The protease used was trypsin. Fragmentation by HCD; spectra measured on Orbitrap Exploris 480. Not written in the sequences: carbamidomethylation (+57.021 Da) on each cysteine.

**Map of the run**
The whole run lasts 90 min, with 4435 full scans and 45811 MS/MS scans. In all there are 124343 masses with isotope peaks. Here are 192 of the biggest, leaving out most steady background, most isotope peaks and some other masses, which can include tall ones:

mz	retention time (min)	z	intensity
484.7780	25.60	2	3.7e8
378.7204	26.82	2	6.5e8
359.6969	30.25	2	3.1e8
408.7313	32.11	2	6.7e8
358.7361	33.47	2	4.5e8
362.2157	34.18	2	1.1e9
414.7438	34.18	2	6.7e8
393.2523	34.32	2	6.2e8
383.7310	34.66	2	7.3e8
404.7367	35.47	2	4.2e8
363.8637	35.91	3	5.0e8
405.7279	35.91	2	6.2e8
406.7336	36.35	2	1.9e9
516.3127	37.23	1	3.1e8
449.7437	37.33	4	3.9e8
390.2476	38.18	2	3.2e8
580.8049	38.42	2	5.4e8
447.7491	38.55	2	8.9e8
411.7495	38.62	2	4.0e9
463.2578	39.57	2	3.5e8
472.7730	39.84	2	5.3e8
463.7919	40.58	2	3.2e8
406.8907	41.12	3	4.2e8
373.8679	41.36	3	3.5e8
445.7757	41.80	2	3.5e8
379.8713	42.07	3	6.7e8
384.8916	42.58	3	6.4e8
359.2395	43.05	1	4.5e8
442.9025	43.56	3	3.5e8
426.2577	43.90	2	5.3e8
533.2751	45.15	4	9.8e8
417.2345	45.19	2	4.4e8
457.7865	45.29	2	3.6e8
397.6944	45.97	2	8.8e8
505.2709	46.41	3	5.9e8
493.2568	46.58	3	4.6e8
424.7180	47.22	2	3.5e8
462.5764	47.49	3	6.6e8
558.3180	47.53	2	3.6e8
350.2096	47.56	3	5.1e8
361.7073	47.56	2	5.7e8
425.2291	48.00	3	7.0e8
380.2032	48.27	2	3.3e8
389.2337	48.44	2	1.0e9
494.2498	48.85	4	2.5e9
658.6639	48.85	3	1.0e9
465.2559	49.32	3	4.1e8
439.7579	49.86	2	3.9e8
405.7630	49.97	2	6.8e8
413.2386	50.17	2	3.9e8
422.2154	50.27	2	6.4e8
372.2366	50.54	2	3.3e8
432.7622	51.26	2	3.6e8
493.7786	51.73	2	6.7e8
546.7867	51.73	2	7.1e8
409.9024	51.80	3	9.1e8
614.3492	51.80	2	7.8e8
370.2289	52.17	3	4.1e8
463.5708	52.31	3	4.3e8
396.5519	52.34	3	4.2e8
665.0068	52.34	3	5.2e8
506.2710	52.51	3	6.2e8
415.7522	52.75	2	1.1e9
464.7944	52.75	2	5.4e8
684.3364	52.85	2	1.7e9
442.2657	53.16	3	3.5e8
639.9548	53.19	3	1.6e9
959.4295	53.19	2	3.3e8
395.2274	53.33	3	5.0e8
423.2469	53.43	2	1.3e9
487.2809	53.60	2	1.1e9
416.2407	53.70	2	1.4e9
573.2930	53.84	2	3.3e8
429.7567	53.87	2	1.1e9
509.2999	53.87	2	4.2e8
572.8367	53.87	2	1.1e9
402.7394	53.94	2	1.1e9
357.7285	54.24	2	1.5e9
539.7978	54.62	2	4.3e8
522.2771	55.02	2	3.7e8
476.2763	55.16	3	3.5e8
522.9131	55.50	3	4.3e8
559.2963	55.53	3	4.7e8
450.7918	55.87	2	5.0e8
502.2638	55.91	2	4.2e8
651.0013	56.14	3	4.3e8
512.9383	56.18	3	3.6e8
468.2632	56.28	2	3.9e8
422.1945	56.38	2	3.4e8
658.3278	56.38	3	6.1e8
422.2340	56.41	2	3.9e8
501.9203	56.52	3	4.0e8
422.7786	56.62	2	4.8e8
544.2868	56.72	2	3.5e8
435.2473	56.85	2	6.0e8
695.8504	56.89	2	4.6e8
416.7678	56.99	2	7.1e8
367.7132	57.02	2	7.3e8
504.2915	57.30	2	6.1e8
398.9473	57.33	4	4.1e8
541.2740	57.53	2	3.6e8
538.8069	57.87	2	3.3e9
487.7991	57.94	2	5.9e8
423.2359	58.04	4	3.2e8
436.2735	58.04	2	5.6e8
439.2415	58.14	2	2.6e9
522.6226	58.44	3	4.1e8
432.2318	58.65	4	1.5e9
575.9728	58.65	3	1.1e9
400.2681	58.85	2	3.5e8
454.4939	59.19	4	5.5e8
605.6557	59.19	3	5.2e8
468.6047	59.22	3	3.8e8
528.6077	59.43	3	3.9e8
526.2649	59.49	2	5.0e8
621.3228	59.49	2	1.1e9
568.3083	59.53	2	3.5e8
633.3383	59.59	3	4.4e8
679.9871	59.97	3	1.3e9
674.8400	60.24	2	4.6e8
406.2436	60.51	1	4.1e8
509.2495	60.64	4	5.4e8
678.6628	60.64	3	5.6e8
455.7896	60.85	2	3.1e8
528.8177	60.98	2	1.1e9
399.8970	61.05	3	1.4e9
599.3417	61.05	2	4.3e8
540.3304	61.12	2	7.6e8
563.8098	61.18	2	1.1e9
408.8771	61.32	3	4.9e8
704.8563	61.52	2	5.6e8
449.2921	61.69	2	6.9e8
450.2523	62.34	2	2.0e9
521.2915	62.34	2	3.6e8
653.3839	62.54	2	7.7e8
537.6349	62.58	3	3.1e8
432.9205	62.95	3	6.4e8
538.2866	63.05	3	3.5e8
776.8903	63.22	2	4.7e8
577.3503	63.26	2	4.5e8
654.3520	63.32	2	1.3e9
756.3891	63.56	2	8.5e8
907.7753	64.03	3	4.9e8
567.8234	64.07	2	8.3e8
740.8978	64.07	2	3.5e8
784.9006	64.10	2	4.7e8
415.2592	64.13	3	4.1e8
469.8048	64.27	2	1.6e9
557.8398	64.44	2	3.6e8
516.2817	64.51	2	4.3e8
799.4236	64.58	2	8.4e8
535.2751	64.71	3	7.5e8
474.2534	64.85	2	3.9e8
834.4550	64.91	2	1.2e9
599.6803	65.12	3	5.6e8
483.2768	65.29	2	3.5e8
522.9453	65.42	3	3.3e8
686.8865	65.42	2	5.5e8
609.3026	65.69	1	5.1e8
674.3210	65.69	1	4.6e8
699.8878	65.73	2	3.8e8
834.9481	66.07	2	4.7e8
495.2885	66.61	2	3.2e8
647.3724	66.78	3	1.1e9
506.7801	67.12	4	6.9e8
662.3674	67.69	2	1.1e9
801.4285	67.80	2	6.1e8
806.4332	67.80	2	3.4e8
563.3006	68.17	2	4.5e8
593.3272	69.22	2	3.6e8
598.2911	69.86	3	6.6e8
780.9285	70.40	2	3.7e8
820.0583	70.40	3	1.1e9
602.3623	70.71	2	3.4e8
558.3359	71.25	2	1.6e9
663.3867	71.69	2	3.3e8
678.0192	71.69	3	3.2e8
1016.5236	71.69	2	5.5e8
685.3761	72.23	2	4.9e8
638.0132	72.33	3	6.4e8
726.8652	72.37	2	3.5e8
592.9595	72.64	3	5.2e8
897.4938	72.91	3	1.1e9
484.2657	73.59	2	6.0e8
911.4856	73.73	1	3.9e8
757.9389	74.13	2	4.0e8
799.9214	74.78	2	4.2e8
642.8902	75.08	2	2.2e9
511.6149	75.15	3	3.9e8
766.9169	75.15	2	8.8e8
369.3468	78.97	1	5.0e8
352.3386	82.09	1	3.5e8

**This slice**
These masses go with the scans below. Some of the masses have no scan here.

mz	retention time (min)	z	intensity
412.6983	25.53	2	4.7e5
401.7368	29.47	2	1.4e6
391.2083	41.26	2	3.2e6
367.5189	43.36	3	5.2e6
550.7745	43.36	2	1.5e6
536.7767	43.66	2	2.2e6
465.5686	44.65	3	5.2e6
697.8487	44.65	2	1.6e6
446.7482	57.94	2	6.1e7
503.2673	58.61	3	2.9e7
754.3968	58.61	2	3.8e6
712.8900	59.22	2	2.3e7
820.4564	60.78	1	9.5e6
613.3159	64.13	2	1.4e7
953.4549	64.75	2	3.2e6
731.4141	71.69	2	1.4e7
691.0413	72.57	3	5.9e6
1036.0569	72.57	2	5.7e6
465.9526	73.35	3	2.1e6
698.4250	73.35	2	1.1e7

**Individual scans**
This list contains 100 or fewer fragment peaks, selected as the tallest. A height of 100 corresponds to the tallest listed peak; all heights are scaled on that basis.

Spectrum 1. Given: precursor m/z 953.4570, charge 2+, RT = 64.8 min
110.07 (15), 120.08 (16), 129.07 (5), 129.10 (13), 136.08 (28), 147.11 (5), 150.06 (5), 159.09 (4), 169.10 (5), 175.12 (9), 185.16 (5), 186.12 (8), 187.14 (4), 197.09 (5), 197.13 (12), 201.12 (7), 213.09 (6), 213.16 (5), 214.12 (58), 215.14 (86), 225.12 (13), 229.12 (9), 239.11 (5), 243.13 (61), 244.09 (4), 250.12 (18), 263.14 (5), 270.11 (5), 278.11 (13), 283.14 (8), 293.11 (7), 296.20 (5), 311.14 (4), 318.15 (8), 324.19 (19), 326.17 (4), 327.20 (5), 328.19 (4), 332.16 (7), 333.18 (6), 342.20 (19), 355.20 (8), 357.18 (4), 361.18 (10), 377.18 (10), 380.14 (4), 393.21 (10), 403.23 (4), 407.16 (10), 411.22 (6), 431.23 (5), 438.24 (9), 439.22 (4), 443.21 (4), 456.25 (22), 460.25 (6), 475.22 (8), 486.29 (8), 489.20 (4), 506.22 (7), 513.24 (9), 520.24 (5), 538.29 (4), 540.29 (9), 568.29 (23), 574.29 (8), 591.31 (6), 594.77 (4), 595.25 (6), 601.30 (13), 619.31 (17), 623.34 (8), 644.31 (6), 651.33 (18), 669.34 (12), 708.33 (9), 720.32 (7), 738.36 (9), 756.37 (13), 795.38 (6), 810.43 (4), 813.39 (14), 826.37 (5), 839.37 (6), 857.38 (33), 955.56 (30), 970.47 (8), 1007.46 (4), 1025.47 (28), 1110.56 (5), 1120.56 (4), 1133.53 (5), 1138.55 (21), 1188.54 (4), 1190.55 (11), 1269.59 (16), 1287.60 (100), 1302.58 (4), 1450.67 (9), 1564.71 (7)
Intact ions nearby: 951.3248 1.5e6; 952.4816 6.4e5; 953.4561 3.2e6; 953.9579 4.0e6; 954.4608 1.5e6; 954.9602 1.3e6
Labelled peaks: 150.06: y1+ +M, 263.14: y2+ +L, 475.22: y4+ +PD, 720.32: y7+ +TSG, 857.38: y8+ +H, 970.47: y9+ +I, 1133.53: y10+ +Y, 1190.55: y11+ +G, 1287.60: y12+ +P, 644.31: y12++, 1450.67: y13+ +Y, 1564.71: y14+ +N, 243.13: b2+ +EI, 342.20: b3+ +V, 456.25: b4+ +N, 619.31: b5+ +Y, 839.37: y8-H2O+, 1269.59: y12-H2O+, 225.12: b2-H2O+, 324.19: b3-H2O+, 438.24: b4-H2O+, 439.22: b4-NH3+, 601.30: b5-H2O+, 813.39: b15-H2O++, 215.14: a2+, 591.31: a5+, 185.16: internal-IV-CO, 186.12: internal-VN-CO, 201.12: internal-DL-CO, 213.09: internal-PD, 213.16: internal-IV, 214.12: internal-VN, 229.12: internal-DL, 239.11: internal-HT, 250.12: internal-NY-CO, 270.11: internal-GPD, 278.11: internal-NY, 318.15: internal-YPG, 326.17: internal-PDL, 327.20: internal-IVN, 377.18: internal-VNY, 431.23: internal-PGYI, 568.29: internal-PGYIH, 669.34: internal-PGYIHT, 110.07: Imm-H, 136.08: Imm-Y
Likeliest peptide: EIVNYPGYIHTSGPDLM
Match probability: 0.99

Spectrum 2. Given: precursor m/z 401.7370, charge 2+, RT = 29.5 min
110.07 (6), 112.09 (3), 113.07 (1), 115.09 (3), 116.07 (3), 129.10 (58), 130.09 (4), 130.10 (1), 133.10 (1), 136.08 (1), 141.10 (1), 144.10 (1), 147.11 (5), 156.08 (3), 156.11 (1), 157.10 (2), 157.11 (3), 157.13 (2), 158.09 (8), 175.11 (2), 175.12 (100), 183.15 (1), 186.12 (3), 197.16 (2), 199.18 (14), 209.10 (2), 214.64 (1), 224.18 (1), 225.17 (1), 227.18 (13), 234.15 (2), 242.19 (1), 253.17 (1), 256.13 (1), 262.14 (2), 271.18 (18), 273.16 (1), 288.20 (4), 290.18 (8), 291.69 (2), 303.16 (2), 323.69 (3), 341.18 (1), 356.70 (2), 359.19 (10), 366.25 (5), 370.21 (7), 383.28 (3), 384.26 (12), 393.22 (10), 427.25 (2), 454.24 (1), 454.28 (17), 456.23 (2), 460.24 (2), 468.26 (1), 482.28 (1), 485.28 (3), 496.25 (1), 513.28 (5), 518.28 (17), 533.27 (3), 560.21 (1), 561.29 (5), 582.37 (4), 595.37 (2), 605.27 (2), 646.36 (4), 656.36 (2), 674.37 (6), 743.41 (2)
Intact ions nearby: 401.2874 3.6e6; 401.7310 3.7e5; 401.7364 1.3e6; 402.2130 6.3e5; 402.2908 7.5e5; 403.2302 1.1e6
Labelled peaks: 147.11: y1+ +K, 262.14: y2+ +D, 359.19: y3+ +P, 460.24: y4+ +T, 561.29: y5+ +T, 674.37: y6+ +L, 242.19: b2+ +KL, 656.36: b6+, 129.10: y1-H2O+, 130.09: y1-NH3+, 341.18: y3-H2O+, 224.18: b2-H2O+, 427.25: b4-NH3+
Likeliest peptide: KLTTPDK
Match probability: 0.90

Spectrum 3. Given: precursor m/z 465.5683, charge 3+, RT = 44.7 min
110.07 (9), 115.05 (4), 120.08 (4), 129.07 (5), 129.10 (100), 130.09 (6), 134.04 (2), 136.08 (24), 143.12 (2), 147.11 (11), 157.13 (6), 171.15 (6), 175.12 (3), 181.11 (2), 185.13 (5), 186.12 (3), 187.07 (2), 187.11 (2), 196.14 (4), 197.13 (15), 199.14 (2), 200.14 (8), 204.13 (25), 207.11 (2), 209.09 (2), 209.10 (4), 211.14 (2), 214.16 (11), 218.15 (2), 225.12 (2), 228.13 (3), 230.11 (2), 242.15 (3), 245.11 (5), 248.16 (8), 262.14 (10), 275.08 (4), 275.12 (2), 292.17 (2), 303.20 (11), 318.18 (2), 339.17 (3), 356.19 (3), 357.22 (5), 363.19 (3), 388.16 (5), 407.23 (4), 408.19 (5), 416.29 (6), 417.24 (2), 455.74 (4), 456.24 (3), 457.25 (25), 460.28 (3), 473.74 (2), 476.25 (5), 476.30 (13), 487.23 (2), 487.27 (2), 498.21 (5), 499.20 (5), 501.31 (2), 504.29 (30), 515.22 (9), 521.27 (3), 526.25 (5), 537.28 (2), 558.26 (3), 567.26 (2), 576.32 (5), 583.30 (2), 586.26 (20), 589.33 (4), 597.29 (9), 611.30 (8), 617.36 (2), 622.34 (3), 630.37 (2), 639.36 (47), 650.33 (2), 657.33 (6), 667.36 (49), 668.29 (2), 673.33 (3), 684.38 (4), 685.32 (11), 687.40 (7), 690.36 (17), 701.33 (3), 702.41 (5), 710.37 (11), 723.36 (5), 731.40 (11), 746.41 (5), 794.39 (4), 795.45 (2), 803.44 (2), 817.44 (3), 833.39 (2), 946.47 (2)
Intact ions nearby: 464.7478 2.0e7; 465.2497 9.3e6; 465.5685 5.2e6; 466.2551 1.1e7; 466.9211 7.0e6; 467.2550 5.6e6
Labelled peaks: 147.11: y1+ +K, 248.16: y2+ +T, 363.19: y3+ +D, 526.25: y4+ +Y, 597.29: y5+ +A, 710.37: y6+ +L, 515.22: b4+, 586.26: b5+ +A, 685.32: b6+ +V, 129.10: y1-H2O+, 130.09: y1-NH3+, 668.29: b6-NH3+, 487.23: a4+, 558.26: a5+, 657.33: a6+, 136.08: Imm-Y
Likeliest peptide: NRDEAVLAYDTK
Match probability: 0.99

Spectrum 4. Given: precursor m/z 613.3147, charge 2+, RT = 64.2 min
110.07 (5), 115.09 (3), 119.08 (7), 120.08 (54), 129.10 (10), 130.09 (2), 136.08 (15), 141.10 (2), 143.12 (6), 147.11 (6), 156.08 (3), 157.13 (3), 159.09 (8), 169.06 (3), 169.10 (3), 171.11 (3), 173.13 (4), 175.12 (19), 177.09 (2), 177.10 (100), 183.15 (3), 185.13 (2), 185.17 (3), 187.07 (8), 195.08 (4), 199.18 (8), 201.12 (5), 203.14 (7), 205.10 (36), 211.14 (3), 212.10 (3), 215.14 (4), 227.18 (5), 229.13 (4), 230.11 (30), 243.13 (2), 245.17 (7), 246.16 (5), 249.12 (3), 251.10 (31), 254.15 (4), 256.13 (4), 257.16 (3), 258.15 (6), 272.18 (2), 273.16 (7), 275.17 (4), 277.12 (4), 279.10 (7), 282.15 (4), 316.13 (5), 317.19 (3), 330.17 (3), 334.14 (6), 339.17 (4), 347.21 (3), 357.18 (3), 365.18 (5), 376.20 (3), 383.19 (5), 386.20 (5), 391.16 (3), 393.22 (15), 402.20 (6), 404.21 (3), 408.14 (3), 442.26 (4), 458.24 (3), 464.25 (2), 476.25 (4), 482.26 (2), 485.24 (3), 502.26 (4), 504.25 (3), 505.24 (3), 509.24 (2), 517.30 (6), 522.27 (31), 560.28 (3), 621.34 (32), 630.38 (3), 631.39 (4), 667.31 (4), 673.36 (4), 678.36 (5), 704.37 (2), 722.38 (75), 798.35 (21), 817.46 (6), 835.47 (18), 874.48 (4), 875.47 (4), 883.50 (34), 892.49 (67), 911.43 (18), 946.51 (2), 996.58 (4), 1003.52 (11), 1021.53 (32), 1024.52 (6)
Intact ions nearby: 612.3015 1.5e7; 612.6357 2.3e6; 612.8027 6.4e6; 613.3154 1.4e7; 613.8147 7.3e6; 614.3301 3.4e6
Labelled peaks: 175.12: y1+ +R, 246.16: y2+ +A, 393.22: y3+ +F, 522.27: y4+ +E, 621.34: y5+ +V, 722.38: y6+ +T, 835.47: y7+ +L, 892.49: y8+ +G, 1021.53: y9+ +E, 205.10: b2+ +GF, 334.14: b3+ +E, 391.16: b4+ +G, 504.25: b5+ +L, 229.13: y2-NH3+, 376.20: y3-NH3+, 505.24: y4-NH3+, 817.46: y7-H2O+, 874.48: y8-H2O+, 1003.52: y9-H2O+, 502.26: y9-H2O++, 316.13: b3-H2O+, 177.10: a2+, 476.25: a5+, 143.12: internal-GL-CO, 169.06: internal-EG-H2O, 171.11: internal-GL, 173.13: internal-TV-CO, 187.07: internal-EG, 201.12: internal-TV, 215.14: internal-LT, 249.12: internal-FE-CO, 277.12: internal-FE, 330.17: internal-TVE, 120.08: Imm-F
Likeliest peptide: GFEGLTVEFAR
Match probability: 0.99
Apparently also in the isolation window: DYEWILEQK (2+, m/z 612.30): 147.11: y1+, 275.17: y2+, 279.10: b2+, 404.21: y3+, 408.14: b3+, 517.30: y4+, 630.38: y5+

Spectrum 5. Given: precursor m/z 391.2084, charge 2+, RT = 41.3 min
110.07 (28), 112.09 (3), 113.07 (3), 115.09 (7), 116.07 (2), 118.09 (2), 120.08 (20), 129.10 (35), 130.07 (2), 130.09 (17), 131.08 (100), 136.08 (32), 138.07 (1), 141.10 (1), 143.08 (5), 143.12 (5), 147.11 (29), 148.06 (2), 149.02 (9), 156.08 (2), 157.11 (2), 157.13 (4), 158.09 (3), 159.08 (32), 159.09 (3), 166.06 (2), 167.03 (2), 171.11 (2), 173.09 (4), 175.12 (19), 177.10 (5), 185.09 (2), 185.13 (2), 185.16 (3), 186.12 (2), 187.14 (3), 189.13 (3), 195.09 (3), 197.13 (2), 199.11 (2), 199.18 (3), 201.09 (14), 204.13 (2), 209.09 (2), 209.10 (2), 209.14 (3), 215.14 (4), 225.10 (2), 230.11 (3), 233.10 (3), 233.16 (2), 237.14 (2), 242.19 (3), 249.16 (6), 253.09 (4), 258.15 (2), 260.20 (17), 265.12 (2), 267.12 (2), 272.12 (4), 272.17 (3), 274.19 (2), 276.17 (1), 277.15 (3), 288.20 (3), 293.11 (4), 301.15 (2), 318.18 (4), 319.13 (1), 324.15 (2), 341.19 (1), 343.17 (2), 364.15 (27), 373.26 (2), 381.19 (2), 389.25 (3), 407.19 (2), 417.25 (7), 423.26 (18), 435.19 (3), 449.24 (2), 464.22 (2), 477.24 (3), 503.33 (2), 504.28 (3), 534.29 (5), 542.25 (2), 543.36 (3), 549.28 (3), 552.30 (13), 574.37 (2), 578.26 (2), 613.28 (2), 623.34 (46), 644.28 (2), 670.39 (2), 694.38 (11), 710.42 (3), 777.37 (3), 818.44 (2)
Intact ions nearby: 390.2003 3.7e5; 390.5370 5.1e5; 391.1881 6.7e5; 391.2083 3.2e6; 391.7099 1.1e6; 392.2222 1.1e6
Labelled peaks: 147.11: y1+ +K, 260.20: y2+ +L, 423.26: y3+ +Y, 552.30: y4+ +E, 623.34: y5+ +A, 694.38: y6+ +A, 159.08: b2+ +SA, 230.11: b3+ +A, 129.10: y1-H2O+, 130.09: y1-NH3+, 242.19: y2-H2O+, 534.29: y4-H2O+, 131.08: a2+, 115.09: internal-AA-CO, 143.08: internal-AA, 173.09: internal-AE-CO, 201.09: internal-AE, 249.16: internal-YL-CO, 265.12: internal-EY-CO, 272.12: internal-AAE, 277.15: internal-YL, 293.11: internal-EY, 364.15: internal-AEY, 435.19: internal-AAEY, 477.24: internal-AEYL, 136.08: Imm-Y
Likeliest peptide: SAAEYLK
Match probability: 0.99

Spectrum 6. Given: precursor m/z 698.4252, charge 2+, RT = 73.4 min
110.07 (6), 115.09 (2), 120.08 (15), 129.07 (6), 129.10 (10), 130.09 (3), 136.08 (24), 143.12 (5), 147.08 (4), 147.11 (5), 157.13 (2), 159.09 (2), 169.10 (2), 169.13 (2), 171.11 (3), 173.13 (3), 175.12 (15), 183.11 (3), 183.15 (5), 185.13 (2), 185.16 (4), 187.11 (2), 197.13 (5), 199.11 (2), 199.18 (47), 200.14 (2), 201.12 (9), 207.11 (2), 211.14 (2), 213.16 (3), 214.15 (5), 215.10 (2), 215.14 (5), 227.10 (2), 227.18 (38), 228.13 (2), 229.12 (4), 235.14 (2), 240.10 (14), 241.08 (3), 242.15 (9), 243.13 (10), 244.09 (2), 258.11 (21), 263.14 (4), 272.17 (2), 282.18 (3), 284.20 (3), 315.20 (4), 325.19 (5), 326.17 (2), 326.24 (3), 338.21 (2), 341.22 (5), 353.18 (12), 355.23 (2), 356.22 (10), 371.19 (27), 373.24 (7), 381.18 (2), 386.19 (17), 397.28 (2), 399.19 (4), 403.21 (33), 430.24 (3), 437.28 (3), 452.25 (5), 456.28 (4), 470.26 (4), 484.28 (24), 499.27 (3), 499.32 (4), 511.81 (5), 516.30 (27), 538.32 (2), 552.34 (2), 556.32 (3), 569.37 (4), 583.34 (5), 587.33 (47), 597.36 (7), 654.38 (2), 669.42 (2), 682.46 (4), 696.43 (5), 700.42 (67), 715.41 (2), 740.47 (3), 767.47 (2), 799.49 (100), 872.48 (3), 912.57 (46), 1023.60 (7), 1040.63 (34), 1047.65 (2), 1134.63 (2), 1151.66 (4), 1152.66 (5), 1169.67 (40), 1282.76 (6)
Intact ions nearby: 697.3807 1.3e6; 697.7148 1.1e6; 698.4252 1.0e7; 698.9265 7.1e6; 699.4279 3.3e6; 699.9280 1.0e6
Labelled peaks: 175.12: y1+ +R, 403.21: y3+ +PM, 516.30: y4+ +L, 587.33: y5+ +A, 700.42: y6+ +L, 799.49: y7+ +V, 912.57: y8+ +I, 1040.63: y9+ +Q, 1169.67: y10+ +E, 1282.76: y11+ +L, 227.18: b2+ +IL, 356.22: b3+ +E, 484.28: b4+ +Q, 597.36: b5+ +I, 696.43: b6+ +V, 386.19: y3-NH3+, 499.27: y4-NH3+, 1023.60: y9-NH3+, 1151.66: y10-H2O+, 338.21: b3-H2O+, 199.18: a2+, 456.28: a4+, 569.37: a5+, 157.13: internal-LA-CO, 183.15: internal-LP-CO, 185.13: internal-LA, 185.16: internal-IV-CO, 211.14: internal-LP, 213.16: internal-IV, 214.15: internal-QI-CO, 215.14: internal-LE-CO, 240.10: internal-EQ-H2O, 242.15: internal-QI, 243.13: internal-LE, 258.11: internal-EQ, 282.18: internal-ALP, 284.20: internal-VLA, 326.24: internal-IVL, 341.22: internal-QIV, 353.18: internal-LEQ-H2O, 371.19: internal-LEQ, 397.28: internal-IVLA, 470.26: internal-EQIV, 1152.66: y10-H2O+ isotope
Likeliest peptide: ILEQIVLALPMR
Match probability: 0.99

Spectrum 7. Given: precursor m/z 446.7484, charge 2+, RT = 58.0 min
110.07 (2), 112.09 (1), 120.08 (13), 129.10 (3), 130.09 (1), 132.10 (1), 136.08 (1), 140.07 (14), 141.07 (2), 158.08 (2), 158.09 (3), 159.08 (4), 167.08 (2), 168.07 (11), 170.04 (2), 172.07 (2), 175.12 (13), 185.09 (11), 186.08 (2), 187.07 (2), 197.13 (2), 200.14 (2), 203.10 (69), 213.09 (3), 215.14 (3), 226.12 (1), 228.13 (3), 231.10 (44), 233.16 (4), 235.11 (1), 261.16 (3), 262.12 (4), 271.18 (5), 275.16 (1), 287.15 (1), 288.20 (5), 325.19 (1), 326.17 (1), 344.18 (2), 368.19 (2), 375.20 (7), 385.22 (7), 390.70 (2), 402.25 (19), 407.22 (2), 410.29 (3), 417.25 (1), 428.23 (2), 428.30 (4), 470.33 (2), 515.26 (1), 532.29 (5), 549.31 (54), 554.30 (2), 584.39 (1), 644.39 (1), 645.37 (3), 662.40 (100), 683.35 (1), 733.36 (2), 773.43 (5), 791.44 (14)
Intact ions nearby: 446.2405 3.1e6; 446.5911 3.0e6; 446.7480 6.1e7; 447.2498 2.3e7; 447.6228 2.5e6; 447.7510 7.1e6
Labelled peaks: 175.12: y1+ +R, 288.20: y2+ +L, 402.25: y3+ +N, 549.31: y4+ +F, 275.16: y4++, 662.40: y5+ +L, 791.44: y6+ +E, 231.10: b2+ +TE, 344.18: b3+ +L, 158.09: y1-NH3+, 271.18: y2-NH3+, 385.22: y3-NH3+, 532.29: y4-NH3+, 645.37: y5-NH3+, 773.43: y6-H2O+, 213.09: b2-H2O+, 326.17: b3-H2O+, 203.10: a2+, 200.14: internal-NL-CO, 228.13: internal-NL, 233.16: internal-LF-CO, 261.16: internal-LF, 262.12: internal-FN, 375.20: internal-LFN, 112.09: Imm-R-NH3, 120.08: Imm-F
Likeliest peptide: TELFNLR
Match probability: 0.99

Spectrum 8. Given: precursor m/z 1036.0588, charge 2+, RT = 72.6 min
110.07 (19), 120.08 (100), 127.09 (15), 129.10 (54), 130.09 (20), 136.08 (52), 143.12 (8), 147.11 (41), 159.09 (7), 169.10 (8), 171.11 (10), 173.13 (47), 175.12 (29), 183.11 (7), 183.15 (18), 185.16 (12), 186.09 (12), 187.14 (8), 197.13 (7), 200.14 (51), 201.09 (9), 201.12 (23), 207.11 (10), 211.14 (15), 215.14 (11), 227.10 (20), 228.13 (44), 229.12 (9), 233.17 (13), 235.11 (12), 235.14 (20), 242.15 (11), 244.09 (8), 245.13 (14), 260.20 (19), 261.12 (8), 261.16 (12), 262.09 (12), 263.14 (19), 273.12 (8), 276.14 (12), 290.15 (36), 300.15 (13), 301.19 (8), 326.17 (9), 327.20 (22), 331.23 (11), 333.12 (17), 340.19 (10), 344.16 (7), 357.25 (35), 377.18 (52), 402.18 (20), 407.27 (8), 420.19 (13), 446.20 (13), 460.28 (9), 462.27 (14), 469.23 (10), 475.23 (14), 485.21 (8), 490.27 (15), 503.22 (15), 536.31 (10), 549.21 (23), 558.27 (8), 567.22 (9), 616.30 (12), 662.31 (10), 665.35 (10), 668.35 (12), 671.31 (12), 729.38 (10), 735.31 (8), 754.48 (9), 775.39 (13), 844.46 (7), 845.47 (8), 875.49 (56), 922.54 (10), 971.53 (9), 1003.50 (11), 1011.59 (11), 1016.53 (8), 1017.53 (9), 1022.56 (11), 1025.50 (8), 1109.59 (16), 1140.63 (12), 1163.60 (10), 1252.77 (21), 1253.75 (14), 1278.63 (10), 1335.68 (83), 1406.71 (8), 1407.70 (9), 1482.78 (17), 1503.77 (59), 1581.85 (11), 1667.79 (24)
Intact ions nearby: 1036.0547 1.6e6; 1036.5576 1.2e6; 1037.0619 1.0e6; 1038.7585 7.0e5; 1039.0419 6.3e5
Labelled peaks: 147.11: y1+ +K, 260.20: y2+ +I, 357.25: y3+ +P, 754.48: y7+, 1011.59: y9+ +EQ, 1140.63: y10+ +E, 1482.78: y13+ +NDL, 1581.85: y14+ +V, 263.14: b2+ +YV, 377.18: b3+ +N, 490.27: b4+ +I, 129.10: y1-H2O+, 130.09: y1-NH3+, 245.13: b2-H2O+, 235.14: a2+, 462.27: a4+, 136.08: Imm-Y
Likeliest peptide: YVNIVNDLEEQGLNIPIK
Match probability: 0.99

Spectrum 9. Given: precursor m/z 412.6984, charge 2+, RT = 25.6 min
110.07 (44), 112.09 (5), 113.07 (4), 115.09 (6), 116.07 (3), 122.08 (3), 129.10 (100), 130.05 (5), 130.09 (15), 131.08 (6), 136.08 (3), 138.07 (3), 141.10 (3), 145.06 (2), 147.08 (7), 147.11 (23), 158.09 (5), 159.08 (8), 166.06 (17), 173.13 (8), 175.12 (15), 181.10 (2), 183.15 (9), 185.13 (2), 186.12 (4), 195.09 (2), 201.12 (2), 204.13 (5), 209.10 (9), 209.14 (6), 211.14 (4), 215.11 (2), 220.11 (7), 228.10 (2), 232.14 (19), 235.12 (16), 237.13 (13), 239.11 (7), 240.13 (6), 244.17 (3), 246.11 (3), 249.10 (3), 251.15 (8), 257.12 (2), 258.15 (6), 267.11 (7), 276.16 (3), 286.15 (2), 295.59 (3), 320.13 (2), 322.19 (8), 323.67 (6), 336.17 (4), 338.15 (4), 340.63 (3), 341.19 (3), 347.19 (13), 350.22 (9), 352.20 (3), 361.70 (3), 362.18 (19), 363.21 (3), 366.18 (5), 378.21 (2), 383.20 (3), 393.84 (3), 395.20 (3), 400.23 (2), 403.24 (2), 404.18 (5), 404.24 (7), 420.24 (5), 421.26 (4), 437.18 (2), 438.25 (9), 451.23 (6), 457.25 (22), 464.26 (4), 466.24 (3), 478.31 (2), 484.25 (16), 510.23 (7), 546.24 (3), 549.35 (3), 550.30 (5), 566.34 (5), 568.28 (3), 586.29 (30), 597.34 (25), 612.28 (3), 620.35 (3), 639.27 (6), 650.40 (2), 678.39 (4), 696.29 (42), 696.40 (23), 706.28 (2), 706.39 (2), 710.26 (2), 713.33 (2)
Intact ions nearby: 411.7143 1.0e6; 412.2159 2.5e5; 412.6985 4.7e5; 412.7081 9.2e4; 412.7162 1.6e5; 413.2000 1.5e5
Labelled peaks: 175.12: y1+ +R, 232.14: y2+ +G, 510.23: y4+ +YN[+0.9840], 639.27: y5+ +E, 696.29: y6+ +G, 186.12: b2+ +KG, 158.09: y1-NH3+, 215.11: y2-NH3+, 404.18: precursor-NH3++, 112.09: Imm-R-NH3, 136.08: Imm-Y
Likeliest peptide: KGEYN[+0.9840]GR
Match probability: 0.80

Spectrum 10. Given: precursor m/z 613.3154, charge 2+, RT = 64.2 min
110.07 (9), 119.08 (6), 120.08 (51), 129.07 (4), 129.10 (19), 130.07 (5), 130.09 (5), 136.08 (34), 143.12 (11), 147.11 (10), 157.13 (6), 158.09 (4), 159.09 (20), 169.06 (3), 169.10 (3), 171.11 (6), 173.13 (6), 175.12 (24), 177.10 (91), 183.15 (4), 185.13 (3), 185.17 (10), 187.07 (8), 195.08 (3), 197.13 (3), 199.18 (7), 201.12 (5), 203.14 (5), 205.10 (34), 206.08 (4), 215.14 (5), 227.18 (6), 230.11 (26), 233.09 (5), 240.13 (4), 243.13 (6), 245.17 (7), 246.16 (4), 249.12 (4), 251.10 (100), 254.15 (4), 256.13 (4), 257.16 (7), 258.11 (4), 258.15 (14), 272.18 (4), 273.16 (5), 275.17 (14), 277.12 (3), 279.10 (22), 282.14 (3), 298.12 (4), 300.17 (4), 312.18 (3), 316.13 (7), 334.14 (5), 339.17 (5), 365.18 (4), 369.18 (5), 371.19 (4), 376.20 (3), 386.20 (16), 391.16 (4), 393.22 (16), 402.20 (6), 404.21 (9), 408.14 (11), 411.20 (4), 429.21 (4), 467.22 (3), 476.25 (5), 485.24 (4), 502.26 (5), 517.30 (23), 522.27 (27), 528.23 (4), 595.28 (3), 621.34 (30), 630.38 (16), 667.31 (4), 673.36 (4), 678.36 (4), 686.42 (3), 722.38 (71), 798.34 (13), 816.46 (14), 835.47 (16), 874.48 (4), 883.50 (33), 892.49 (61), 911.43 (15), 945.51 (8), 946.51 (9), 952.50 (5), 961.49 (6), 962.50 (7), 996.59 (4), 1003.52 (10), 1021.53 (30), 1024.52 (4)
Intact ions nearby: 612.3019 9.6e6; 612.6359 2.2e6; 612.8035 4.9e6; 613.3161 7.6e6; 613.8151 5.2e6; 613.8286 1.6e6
Same precursor as scan 4 and at about the same time. Recurring here: scan 4's y2+, y3+, y4+, y5+, y6+, y7+, y8+ and y9+.
Labelled peaks: 175.12: y1+ +R, 246.16: y2+ +A, 393.22: y3+ +F, 522.27: y4+ +E, 621.34: y5+ +V, 722.38: y6+ +T, 835.47: y7+ +L, 892.49: y8+ +G, 1021.53: y9+ +E, 205.10: b2+ +GF, 334.14: b3+ +E, 391.16: b4+ +G, 158.09: y1-NH3+, 376.20: y3-NH3+, 874.48: y8-H2O+, 1003.52: y9-H2O+, 502.26: y9-H2O++, 316.13: b3-H2O+, 177.10: a2+, 143.12: internal-GL-CO, 169.06: internal-EG-H2O, 171.11: internal-GL, 173.13: internal-TV-CO, 187.07: internal-EG, 197.13: internal-LT-H2O, 201.12: internal-TV, 215.14: internal-LT, 249.12: internal-FE-CO, 277.12: internal-FE, 120.08: Imm-F
Likeliest peptide: GFEGLTVEFAR
Match probability: 0.99
Apparently also in the isolation window: DYEWILEQK (2+, m/z 612.30): 147.11: y1+, 275.17: y2+, 279.10: b2+, 404.21: y3+, 408.14: b3+, 517.30: y4+, 630.38: y5+, 816.46: y6+, 945.51: y7+

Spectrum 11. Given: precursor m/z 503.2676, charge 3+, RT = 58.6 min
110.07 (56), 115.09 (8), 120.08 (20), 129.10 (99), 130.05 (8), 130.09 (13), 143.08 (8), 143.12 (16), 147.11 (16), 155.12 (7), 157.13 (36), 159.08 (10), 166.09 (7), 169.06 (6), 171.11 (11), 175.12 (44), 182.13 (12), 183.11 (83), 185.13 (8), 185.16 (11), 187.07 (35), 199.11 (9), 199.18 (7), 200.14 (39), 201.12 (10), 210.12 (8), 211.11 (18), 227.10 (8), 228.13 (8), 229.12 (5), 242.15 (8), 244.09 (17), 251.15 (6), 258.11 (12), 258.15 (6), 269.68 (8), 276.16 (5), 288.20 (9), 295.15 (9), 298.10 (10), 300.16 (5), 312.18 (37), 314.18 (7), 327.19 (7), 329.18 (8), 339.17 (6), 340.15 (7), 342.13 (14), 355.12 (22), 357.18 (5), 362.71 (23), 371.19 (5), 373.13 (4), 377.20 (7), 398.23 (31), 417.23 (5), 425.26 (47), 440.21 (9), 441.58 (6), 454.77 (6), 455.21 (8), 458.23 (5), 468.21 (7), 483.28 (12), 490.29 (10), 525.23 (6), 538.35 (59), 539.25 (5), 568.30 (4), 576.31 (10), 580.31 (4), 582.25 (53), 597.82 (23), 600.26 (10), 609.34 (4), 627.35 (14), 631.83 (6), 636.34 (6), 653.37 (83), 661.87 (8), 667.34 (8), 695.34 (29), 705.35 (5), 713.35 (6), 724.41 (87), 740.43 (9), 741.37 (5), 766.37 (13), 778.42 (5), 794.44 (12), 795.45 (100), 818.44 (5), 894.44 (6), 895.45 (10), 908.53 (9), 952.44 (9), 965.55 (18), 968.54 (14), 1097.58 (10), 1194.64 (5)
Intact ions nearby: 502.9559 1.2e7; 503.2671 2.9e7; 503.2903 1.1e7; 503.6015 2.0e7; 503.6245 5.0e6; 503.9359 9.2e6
Labelled peaks: 175.12: y1+ +R, 312.18: y2+ +H, 425.26: y3+ +L, 538.35: y4+ +L, 269.68: y4++, 653.37: y5+ +D, 327.19: y5++, 724.41: y6+ +A, 362.71: y6++, 795.45: y7+ +A, 398.23: y7++, 908.53: y8+ +L, 454.77: y8++, 965.55: y9+ +G, 483.28: y9++, 576.31: y11++ +GE, 228.13: b2+ +QV, 357.18: b3+ +E, 600.26: b6+ +GEG, 713.35: b7+ +L, 667.34: b13++, 295.15: y2-NH3+, 636.34: y5-NH3+, 778.42: y7-NH3+, 631.83: y12-H2O++, 210.12: b2-H2O+, 211.11: b2-NH3+, 339.17: b3-H2O+, 340.15: b3-NH3+, 525.23: b5-H2O+, 582.25: b6-H2O+, 695.34: b7-H2O+, 766.37: b8-H2O+, 952.44: b10-H2O+, 200.14: a2+, 329.18: a3+, 115.09: internal-AA-CO, 143.08: internal-AA, 143.12: internal-GL-CO, 157.13: internal-LA-CO, 159.08: internal-EG-CO, 169.06: internal-EG-H2O, 171.11: internal-GL, 185.13: internal-LA, 187.07: internal-EG, 201.12: internal-VE-CO, 229.12: internal-VE, 242.15: internal-GLA, 244.09: internal-GEG, 251.15: internal-LH, 258.11: internal-AAD, 300.16: internal-EGL, 371.19: internal-EGLA, 373.13: internal-EGEG, 110.07: Imm-H
Likeliest peptide: QVEGEGLAADLLHR
Match probability: 0.99

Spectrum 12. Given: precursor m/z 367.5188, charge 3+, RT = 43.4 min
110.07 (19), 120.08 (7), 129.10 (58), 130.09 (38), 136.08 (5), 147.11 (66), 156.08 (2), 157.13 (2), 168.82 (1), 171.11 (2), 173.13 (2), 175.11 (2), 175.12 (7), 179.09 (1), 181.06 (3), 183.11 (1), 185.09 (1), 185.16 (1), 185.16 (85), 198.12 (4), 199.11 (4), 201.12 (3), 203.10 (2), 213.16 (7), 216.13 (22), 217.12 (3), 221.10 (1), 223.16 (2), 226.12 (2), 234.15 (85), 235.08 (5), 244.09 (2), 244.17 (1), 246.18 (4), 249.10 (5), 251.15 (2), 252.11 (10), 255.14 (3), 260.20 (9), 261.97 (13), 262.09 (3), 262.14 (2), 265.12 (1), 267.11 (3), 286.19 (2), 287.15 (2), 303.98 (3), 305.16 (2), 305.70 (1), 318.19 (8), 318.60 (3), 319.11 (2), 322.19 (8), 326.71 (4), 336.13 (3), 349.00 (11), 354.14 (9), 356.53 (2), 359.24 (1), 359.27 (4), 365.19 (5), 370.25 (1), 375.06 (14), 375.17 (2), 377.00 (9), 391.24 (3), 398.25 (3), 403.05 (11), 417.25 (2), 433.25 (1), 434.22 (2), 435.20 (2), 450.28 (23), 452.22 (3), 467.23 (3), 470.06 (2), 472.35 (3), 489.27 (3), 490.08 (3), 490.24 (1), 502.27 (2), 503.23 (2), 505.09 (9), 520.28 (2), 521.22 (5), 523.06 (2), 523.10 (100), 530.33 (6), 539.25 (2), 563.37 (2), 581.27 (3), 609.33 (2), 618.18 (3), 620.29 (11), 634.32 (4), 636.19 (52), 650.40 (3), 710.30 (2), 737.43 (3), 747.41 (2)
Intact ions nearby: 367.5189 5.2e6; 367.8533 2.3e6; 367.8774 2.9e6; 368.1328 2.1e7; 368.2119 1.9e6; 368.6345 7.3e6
Labelled peaks: 147.11: y1+ +K, 260.20: y2+ +L, 391.24: y3+ +M, 520.28: y4+ +E, 634.32: y5+ +N, 747.41: y6+ +I, 354.14: b3+ +SEH, 467.23: b4+ +I, 581.27: b5+ +N, 710.30: b6+ +E, 129.10: y1-H2O+, 130.09: y1-NH3+, 502.27: y4-H2O+, 336.13: b3-H2O+, 110.07: Imm-H
Likeliest peptide: SEHINEMLK
Match probability: 0.99
Apparently also in the isolation window: NHLSSIFRK (3+, m/z 367.88): 252.11: b2+, 365.19: b3+, 450.28: y3+, 452.22: b4+, 539.25: b5+, 563.37: y4+, 650.40: y5+, 737.43: y6+

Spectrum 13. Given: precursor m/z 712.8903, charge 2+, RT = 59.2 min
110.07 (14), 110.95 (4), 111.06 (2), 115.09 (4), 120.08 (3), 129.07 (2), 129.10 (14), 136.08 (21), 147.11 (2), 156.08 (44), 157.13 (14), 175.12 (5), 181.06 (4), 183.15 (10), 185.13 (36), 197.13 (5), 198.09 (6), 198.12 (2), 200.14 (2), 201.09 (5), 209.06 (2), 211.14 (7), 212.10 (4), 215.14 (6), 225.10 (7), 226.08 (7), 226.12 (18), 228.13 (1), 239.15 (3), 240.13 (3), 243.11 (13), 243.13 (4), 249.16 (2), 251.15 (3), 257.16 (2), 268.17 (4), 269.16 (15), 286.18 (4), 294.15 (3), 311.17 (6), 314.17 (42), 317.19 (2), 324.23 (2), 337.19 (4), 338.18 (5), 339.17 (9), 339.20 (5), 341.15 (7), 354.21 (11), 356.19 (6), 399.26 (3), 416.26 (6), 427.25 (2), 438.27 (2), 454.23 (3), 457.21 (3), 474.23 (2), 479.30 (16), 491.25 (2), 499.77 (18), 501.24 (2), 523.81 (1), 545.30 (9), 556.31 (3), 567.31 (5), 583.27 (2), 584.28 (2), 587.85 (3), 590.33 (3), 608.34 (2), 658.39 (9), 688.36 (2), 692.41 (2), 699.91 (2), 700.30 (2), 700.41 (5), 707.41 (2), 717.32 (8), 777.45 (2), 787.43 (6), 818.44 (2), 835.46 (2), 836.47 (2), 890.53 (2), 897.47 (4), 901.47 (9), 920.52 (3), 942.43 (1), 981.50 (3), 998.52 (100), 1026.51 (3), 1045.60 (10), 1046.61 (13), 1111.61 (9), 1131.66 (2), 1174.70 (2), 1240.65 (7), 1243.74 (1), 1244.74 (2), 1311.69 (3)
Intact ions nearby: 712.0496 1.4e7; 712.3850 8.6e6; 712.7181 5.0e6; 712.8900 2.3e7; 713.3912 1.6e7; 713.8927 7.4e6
Labelled peaks: 175.12: y1+ +R, 317.19: y3+ +AA, 416.26: y4+ +V, 545.30: y5+ +E, 658.39: y6+ +I, 787.43: y7+ +E, 901.47: y8+ +N, 998.52: y9+ +P, 499.77: y9++, 1111.61: y10+ +L, 556.31: y10++, 1240.65: y11+ +E, 1311.69: y12+ +A, 185.13: b2+ +IA, 314.17: b3+ +E, 427.25: b4+ +L, 981.50: y9-NH3+, 491.25: y9-NH3++, 157.13: a2+, 286.18: a3+, 399.26: a4+, 183.15: internal-LP-CO, 201.09: internal-AE, 211.14: internal-LP, 212.10: internal-PN, 215.14: internal-EL-CO, 243.13: internal-EL, 341.15: internal-PNE, 454.23: internal-ELPN, 583.27: internal-PNEIE
Likeliest peptide: IAELPNEIEVAAR
Match probability: 0.99

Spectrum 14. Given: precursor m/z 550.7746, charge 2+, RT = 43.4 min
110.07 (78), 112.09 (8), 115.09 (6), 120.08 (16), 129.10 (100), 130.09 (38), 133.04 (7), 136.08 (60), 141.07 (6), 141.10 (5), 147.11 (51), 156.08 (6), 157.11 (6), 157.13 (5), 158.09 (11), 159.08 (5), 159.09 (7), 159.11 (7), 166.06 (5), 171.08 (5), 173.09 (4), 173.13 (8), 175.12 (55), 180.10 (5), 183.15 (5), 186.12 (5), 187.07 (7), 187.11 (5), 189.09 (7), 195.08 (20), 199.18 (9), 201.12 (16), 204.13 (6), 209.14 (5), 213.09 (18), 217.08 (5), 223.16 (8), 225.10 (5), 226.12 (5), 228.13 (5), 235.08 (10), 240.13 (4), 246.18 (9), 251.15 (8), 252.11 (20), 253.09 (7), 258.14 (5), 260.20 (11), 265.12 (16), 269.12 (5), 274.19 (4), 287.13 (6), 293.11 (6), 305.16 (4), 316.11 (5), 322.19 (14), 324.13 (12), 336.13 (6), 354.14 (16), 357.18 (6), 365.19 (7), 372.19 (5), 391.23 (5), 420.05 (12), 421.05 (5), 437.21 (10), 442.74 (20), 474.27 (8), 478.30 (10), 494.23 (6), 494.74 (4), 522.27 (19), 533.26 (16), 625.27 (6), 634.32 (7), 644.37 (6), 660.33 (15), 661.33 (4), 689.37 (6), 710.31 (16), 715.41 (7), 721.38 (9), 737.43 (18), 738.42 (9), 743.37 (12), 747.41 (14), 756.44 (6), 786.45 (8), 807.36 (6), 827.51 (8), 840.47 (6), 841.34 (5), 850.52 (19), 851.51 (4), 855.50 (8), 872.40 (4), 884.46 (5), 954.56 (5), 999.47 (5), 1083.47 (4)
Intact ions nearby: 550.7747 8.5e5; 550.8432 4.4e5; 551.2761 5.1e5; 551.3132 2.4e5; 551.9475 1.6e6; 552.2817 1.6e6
The same neutral mass as scan 12, in a different charge state and at about the same time. Shared peaks include scan 12's b3+, b6+, y1+, y2+, y3+, y5+ and y6+.
Labelled peaks: 147.11: y1+ +K, 260.20: y2+ +L, 391.23: y3+ +M, 634.32: y5+ +NE, 747.41: y6+ +I, 884.46: y7+ +H, 442.74: y7++, 217.08: b2+ +SE, 354.14: b3+ +H, 710.31: b6+ +INE, 841.34: b7+ +M, 129.10: y1-H2O+, 130.09: y1-NH3+, 336.13: b3-H2O+, 189.09: a2+, 357.18: internal-INE, 365.19: internal-HIN, 494.23: internal-EHIN, 110.07: Imm-H
Likeliest peptide: SEHINEMLK
Match probability: 0.99

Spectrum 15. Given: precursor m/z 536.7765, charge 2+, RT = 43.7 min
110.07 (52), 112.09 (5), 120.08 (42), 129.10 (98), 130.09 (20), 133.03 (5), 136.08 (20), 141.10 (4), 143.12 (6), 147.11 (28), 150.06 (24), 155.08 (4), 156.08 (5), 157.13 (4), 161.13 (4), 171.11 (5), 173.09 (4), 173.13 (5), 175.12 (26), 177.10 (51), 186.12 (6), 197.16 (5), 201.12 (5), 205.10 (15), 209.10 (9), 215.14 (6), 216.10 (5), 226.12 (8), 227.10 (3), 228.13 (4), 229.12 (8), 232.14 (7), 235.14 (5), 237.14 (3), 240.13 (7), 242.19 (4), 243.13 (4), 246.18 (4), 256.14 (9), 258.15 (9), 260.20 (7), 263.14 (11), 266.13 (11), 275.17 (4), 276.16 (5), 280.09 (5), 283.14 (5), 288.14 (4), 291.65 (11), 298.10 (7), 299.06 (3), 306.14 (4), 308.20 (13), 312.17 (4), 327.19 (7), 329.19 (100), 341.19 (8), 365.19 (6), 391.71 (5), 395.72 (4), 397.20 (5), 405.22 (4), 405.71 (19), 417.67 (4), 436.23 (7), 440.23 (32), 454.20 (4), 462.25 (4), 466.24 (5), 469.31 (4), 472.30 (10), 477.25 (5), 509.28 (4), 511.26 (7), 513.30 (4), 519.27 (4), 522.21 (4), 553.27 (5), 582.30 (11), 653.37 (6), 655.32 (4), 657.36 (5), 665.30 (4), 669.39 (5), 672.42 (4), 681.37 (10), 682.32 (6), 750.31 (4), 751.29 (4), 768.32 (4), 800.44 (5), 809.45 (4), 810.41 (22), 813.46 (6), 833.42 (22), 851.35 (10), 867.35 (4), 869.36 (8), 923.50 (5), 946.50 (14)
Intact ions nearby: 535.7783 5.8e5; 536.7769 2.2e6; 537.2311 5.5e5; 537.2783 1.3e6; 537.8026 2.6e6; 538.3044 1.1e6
Labelled peaks: 150.06: y1+ +M, 263.14: y2+ +L, 511.26: b5+, 256.14: b5++, 582.30: b6+ +A, 291.65: b6++, 681.37: b7+ +V, 341.19: b7++, 810.41: b8+ +E, 405.71: b8++, 923.50: b9+ +L, 462.25: b9++, 283.14: b6-NH3++, 397.20: b8-NH3++, 275.17: a3+, 653.37: a7+, 110.07: Imm-H
Likeliest peptide: KSSAHAVELM
Match probability: 0.95

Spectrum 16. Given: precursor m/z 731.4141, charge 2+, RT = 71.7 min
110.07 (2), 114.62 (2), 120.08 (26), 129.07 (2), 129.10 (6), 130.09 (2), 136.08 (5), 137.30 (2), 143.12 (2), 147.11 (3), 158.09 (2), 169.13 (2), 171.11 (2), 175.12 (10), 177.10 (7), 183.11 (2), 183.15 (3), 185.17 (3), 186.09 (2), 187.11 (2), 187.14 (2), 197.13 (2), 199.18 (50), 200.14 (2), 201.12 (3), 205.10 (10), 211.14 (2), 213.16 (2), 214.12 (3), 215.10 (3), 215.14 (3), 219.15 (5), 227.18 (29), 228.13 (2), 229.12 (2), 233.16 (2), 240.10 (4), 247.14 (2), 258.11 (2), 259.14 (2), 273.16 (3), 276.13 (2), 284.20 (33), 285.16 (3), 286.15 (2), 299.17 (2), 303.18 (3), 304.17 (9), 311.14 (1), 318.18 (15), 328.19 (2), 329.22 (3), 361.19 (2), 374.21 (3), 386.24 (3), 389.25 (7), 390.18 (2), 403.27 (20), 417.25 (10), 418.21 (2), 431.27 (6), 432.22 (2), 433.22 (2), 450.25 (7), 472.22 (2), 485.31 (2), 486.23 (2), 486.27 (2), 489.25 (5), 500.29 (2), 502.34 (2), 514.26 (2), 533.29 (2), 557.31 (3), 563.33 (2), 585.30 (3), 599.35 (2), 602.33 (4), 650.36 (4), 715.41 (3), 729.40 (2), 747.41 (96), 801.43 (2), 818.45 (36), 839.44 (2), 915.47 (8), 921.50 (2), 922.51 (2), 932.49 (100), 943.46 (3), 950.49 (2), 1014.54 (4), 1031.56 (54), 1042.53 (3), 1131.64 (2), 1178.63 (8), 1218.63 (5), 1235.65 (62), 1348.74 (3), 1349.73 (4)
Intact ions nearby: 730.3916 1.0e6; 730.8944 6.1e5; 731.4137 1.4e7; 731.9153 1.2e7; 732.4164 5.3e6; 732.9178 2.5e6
Labelled peaks: 175.12: y1+ +R, 303.18: y2+ +Q, 450.25: y3+ +F, 563.33: y4+ +L, 650.36: y5+ +S, 747.41: y6+ +P, 374.21: y6++, 818.45: y7+ +A, 932.49: y8+ +N, 1031.56: y9+ +V, 1178.63: y10+ +F, 1235.65: y11+ +G, 1348.74: y12+ +L, 227.18: b2+ +IL, 284.20: b3+ +G, 431.27: b4+ +F, 715.41: b7+ +VNA, 158.09: y1-NH3+, 286.15: y2-NH3+, 433.22: y3-NH3+, 729.40: y6-H2O+, 801.43: y7-NH3+, 915.47: y8-NH3+, 1014.54: y9-NH3+, 1218.63: y11-NH3+, 199.18: a2+, 403.27: a4+, 143.12: internal-LG-CO, 171.11: internal-LG, 177.10: internal-GF-CO, 183.11: internal-SL-H2O, 186.09: internal-NA, 201.12: internal-SL, 205.10: internal-GF, 214.12: internal-VN, 219.15: internal-FV-CO, 247.14: internal-FV, 276.13: internal-FQ, 285.16: internal-VNA, 304.17: internal-GFV, 318.18: internal-LGF, 361.19: internal-FVN, 417.25: internal-LGFV, 418.21: internal-GFVN, 432.22: internal-FVNA, 120.08: Imm-F, 1349.73: y12+ isotope
Likeliest peptide: ILGFVNAPSLFQR
Match probability: 0.99

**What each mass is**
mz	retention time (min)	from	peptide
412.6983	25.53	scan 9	KGEYN[+0.9840]GR (uncertain)
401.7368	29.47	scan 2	KLTTPDK
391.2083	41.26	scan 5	SAAEYLK
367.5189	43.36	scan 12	SEHINEMLK
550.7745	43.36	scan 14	SEHINEMLK
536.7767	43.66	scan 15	KSSAHAVELM
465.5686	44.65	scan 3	NRDEAVLAYDTK
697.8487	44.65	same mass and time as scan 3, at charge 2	NRDEAVLAYDTK
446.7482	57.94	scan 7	TELFNLR
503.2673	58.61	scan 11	QVEGEGLAADLLHR
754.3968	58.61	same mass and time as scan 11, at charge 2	QVEGEGLAADLLHR
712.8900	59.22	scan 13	IAELPNEIEVAAR
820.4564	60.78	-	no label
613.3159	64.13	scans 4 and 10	GFEGLTVEFAR
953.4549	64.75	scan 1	EIVNYPGYIHTSGPDLM
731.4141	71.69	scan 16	ILGFVNAPSLFQR
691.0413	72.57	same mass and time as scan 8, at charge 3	YVNIVNDLEEQGLNIPIK
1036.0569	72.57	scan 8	YVNIVNDLEEQGLNIPIK
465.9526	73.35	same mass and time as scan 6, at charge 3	ILEQIVLALPMR
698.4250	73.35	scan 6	ILEQIVLALPMR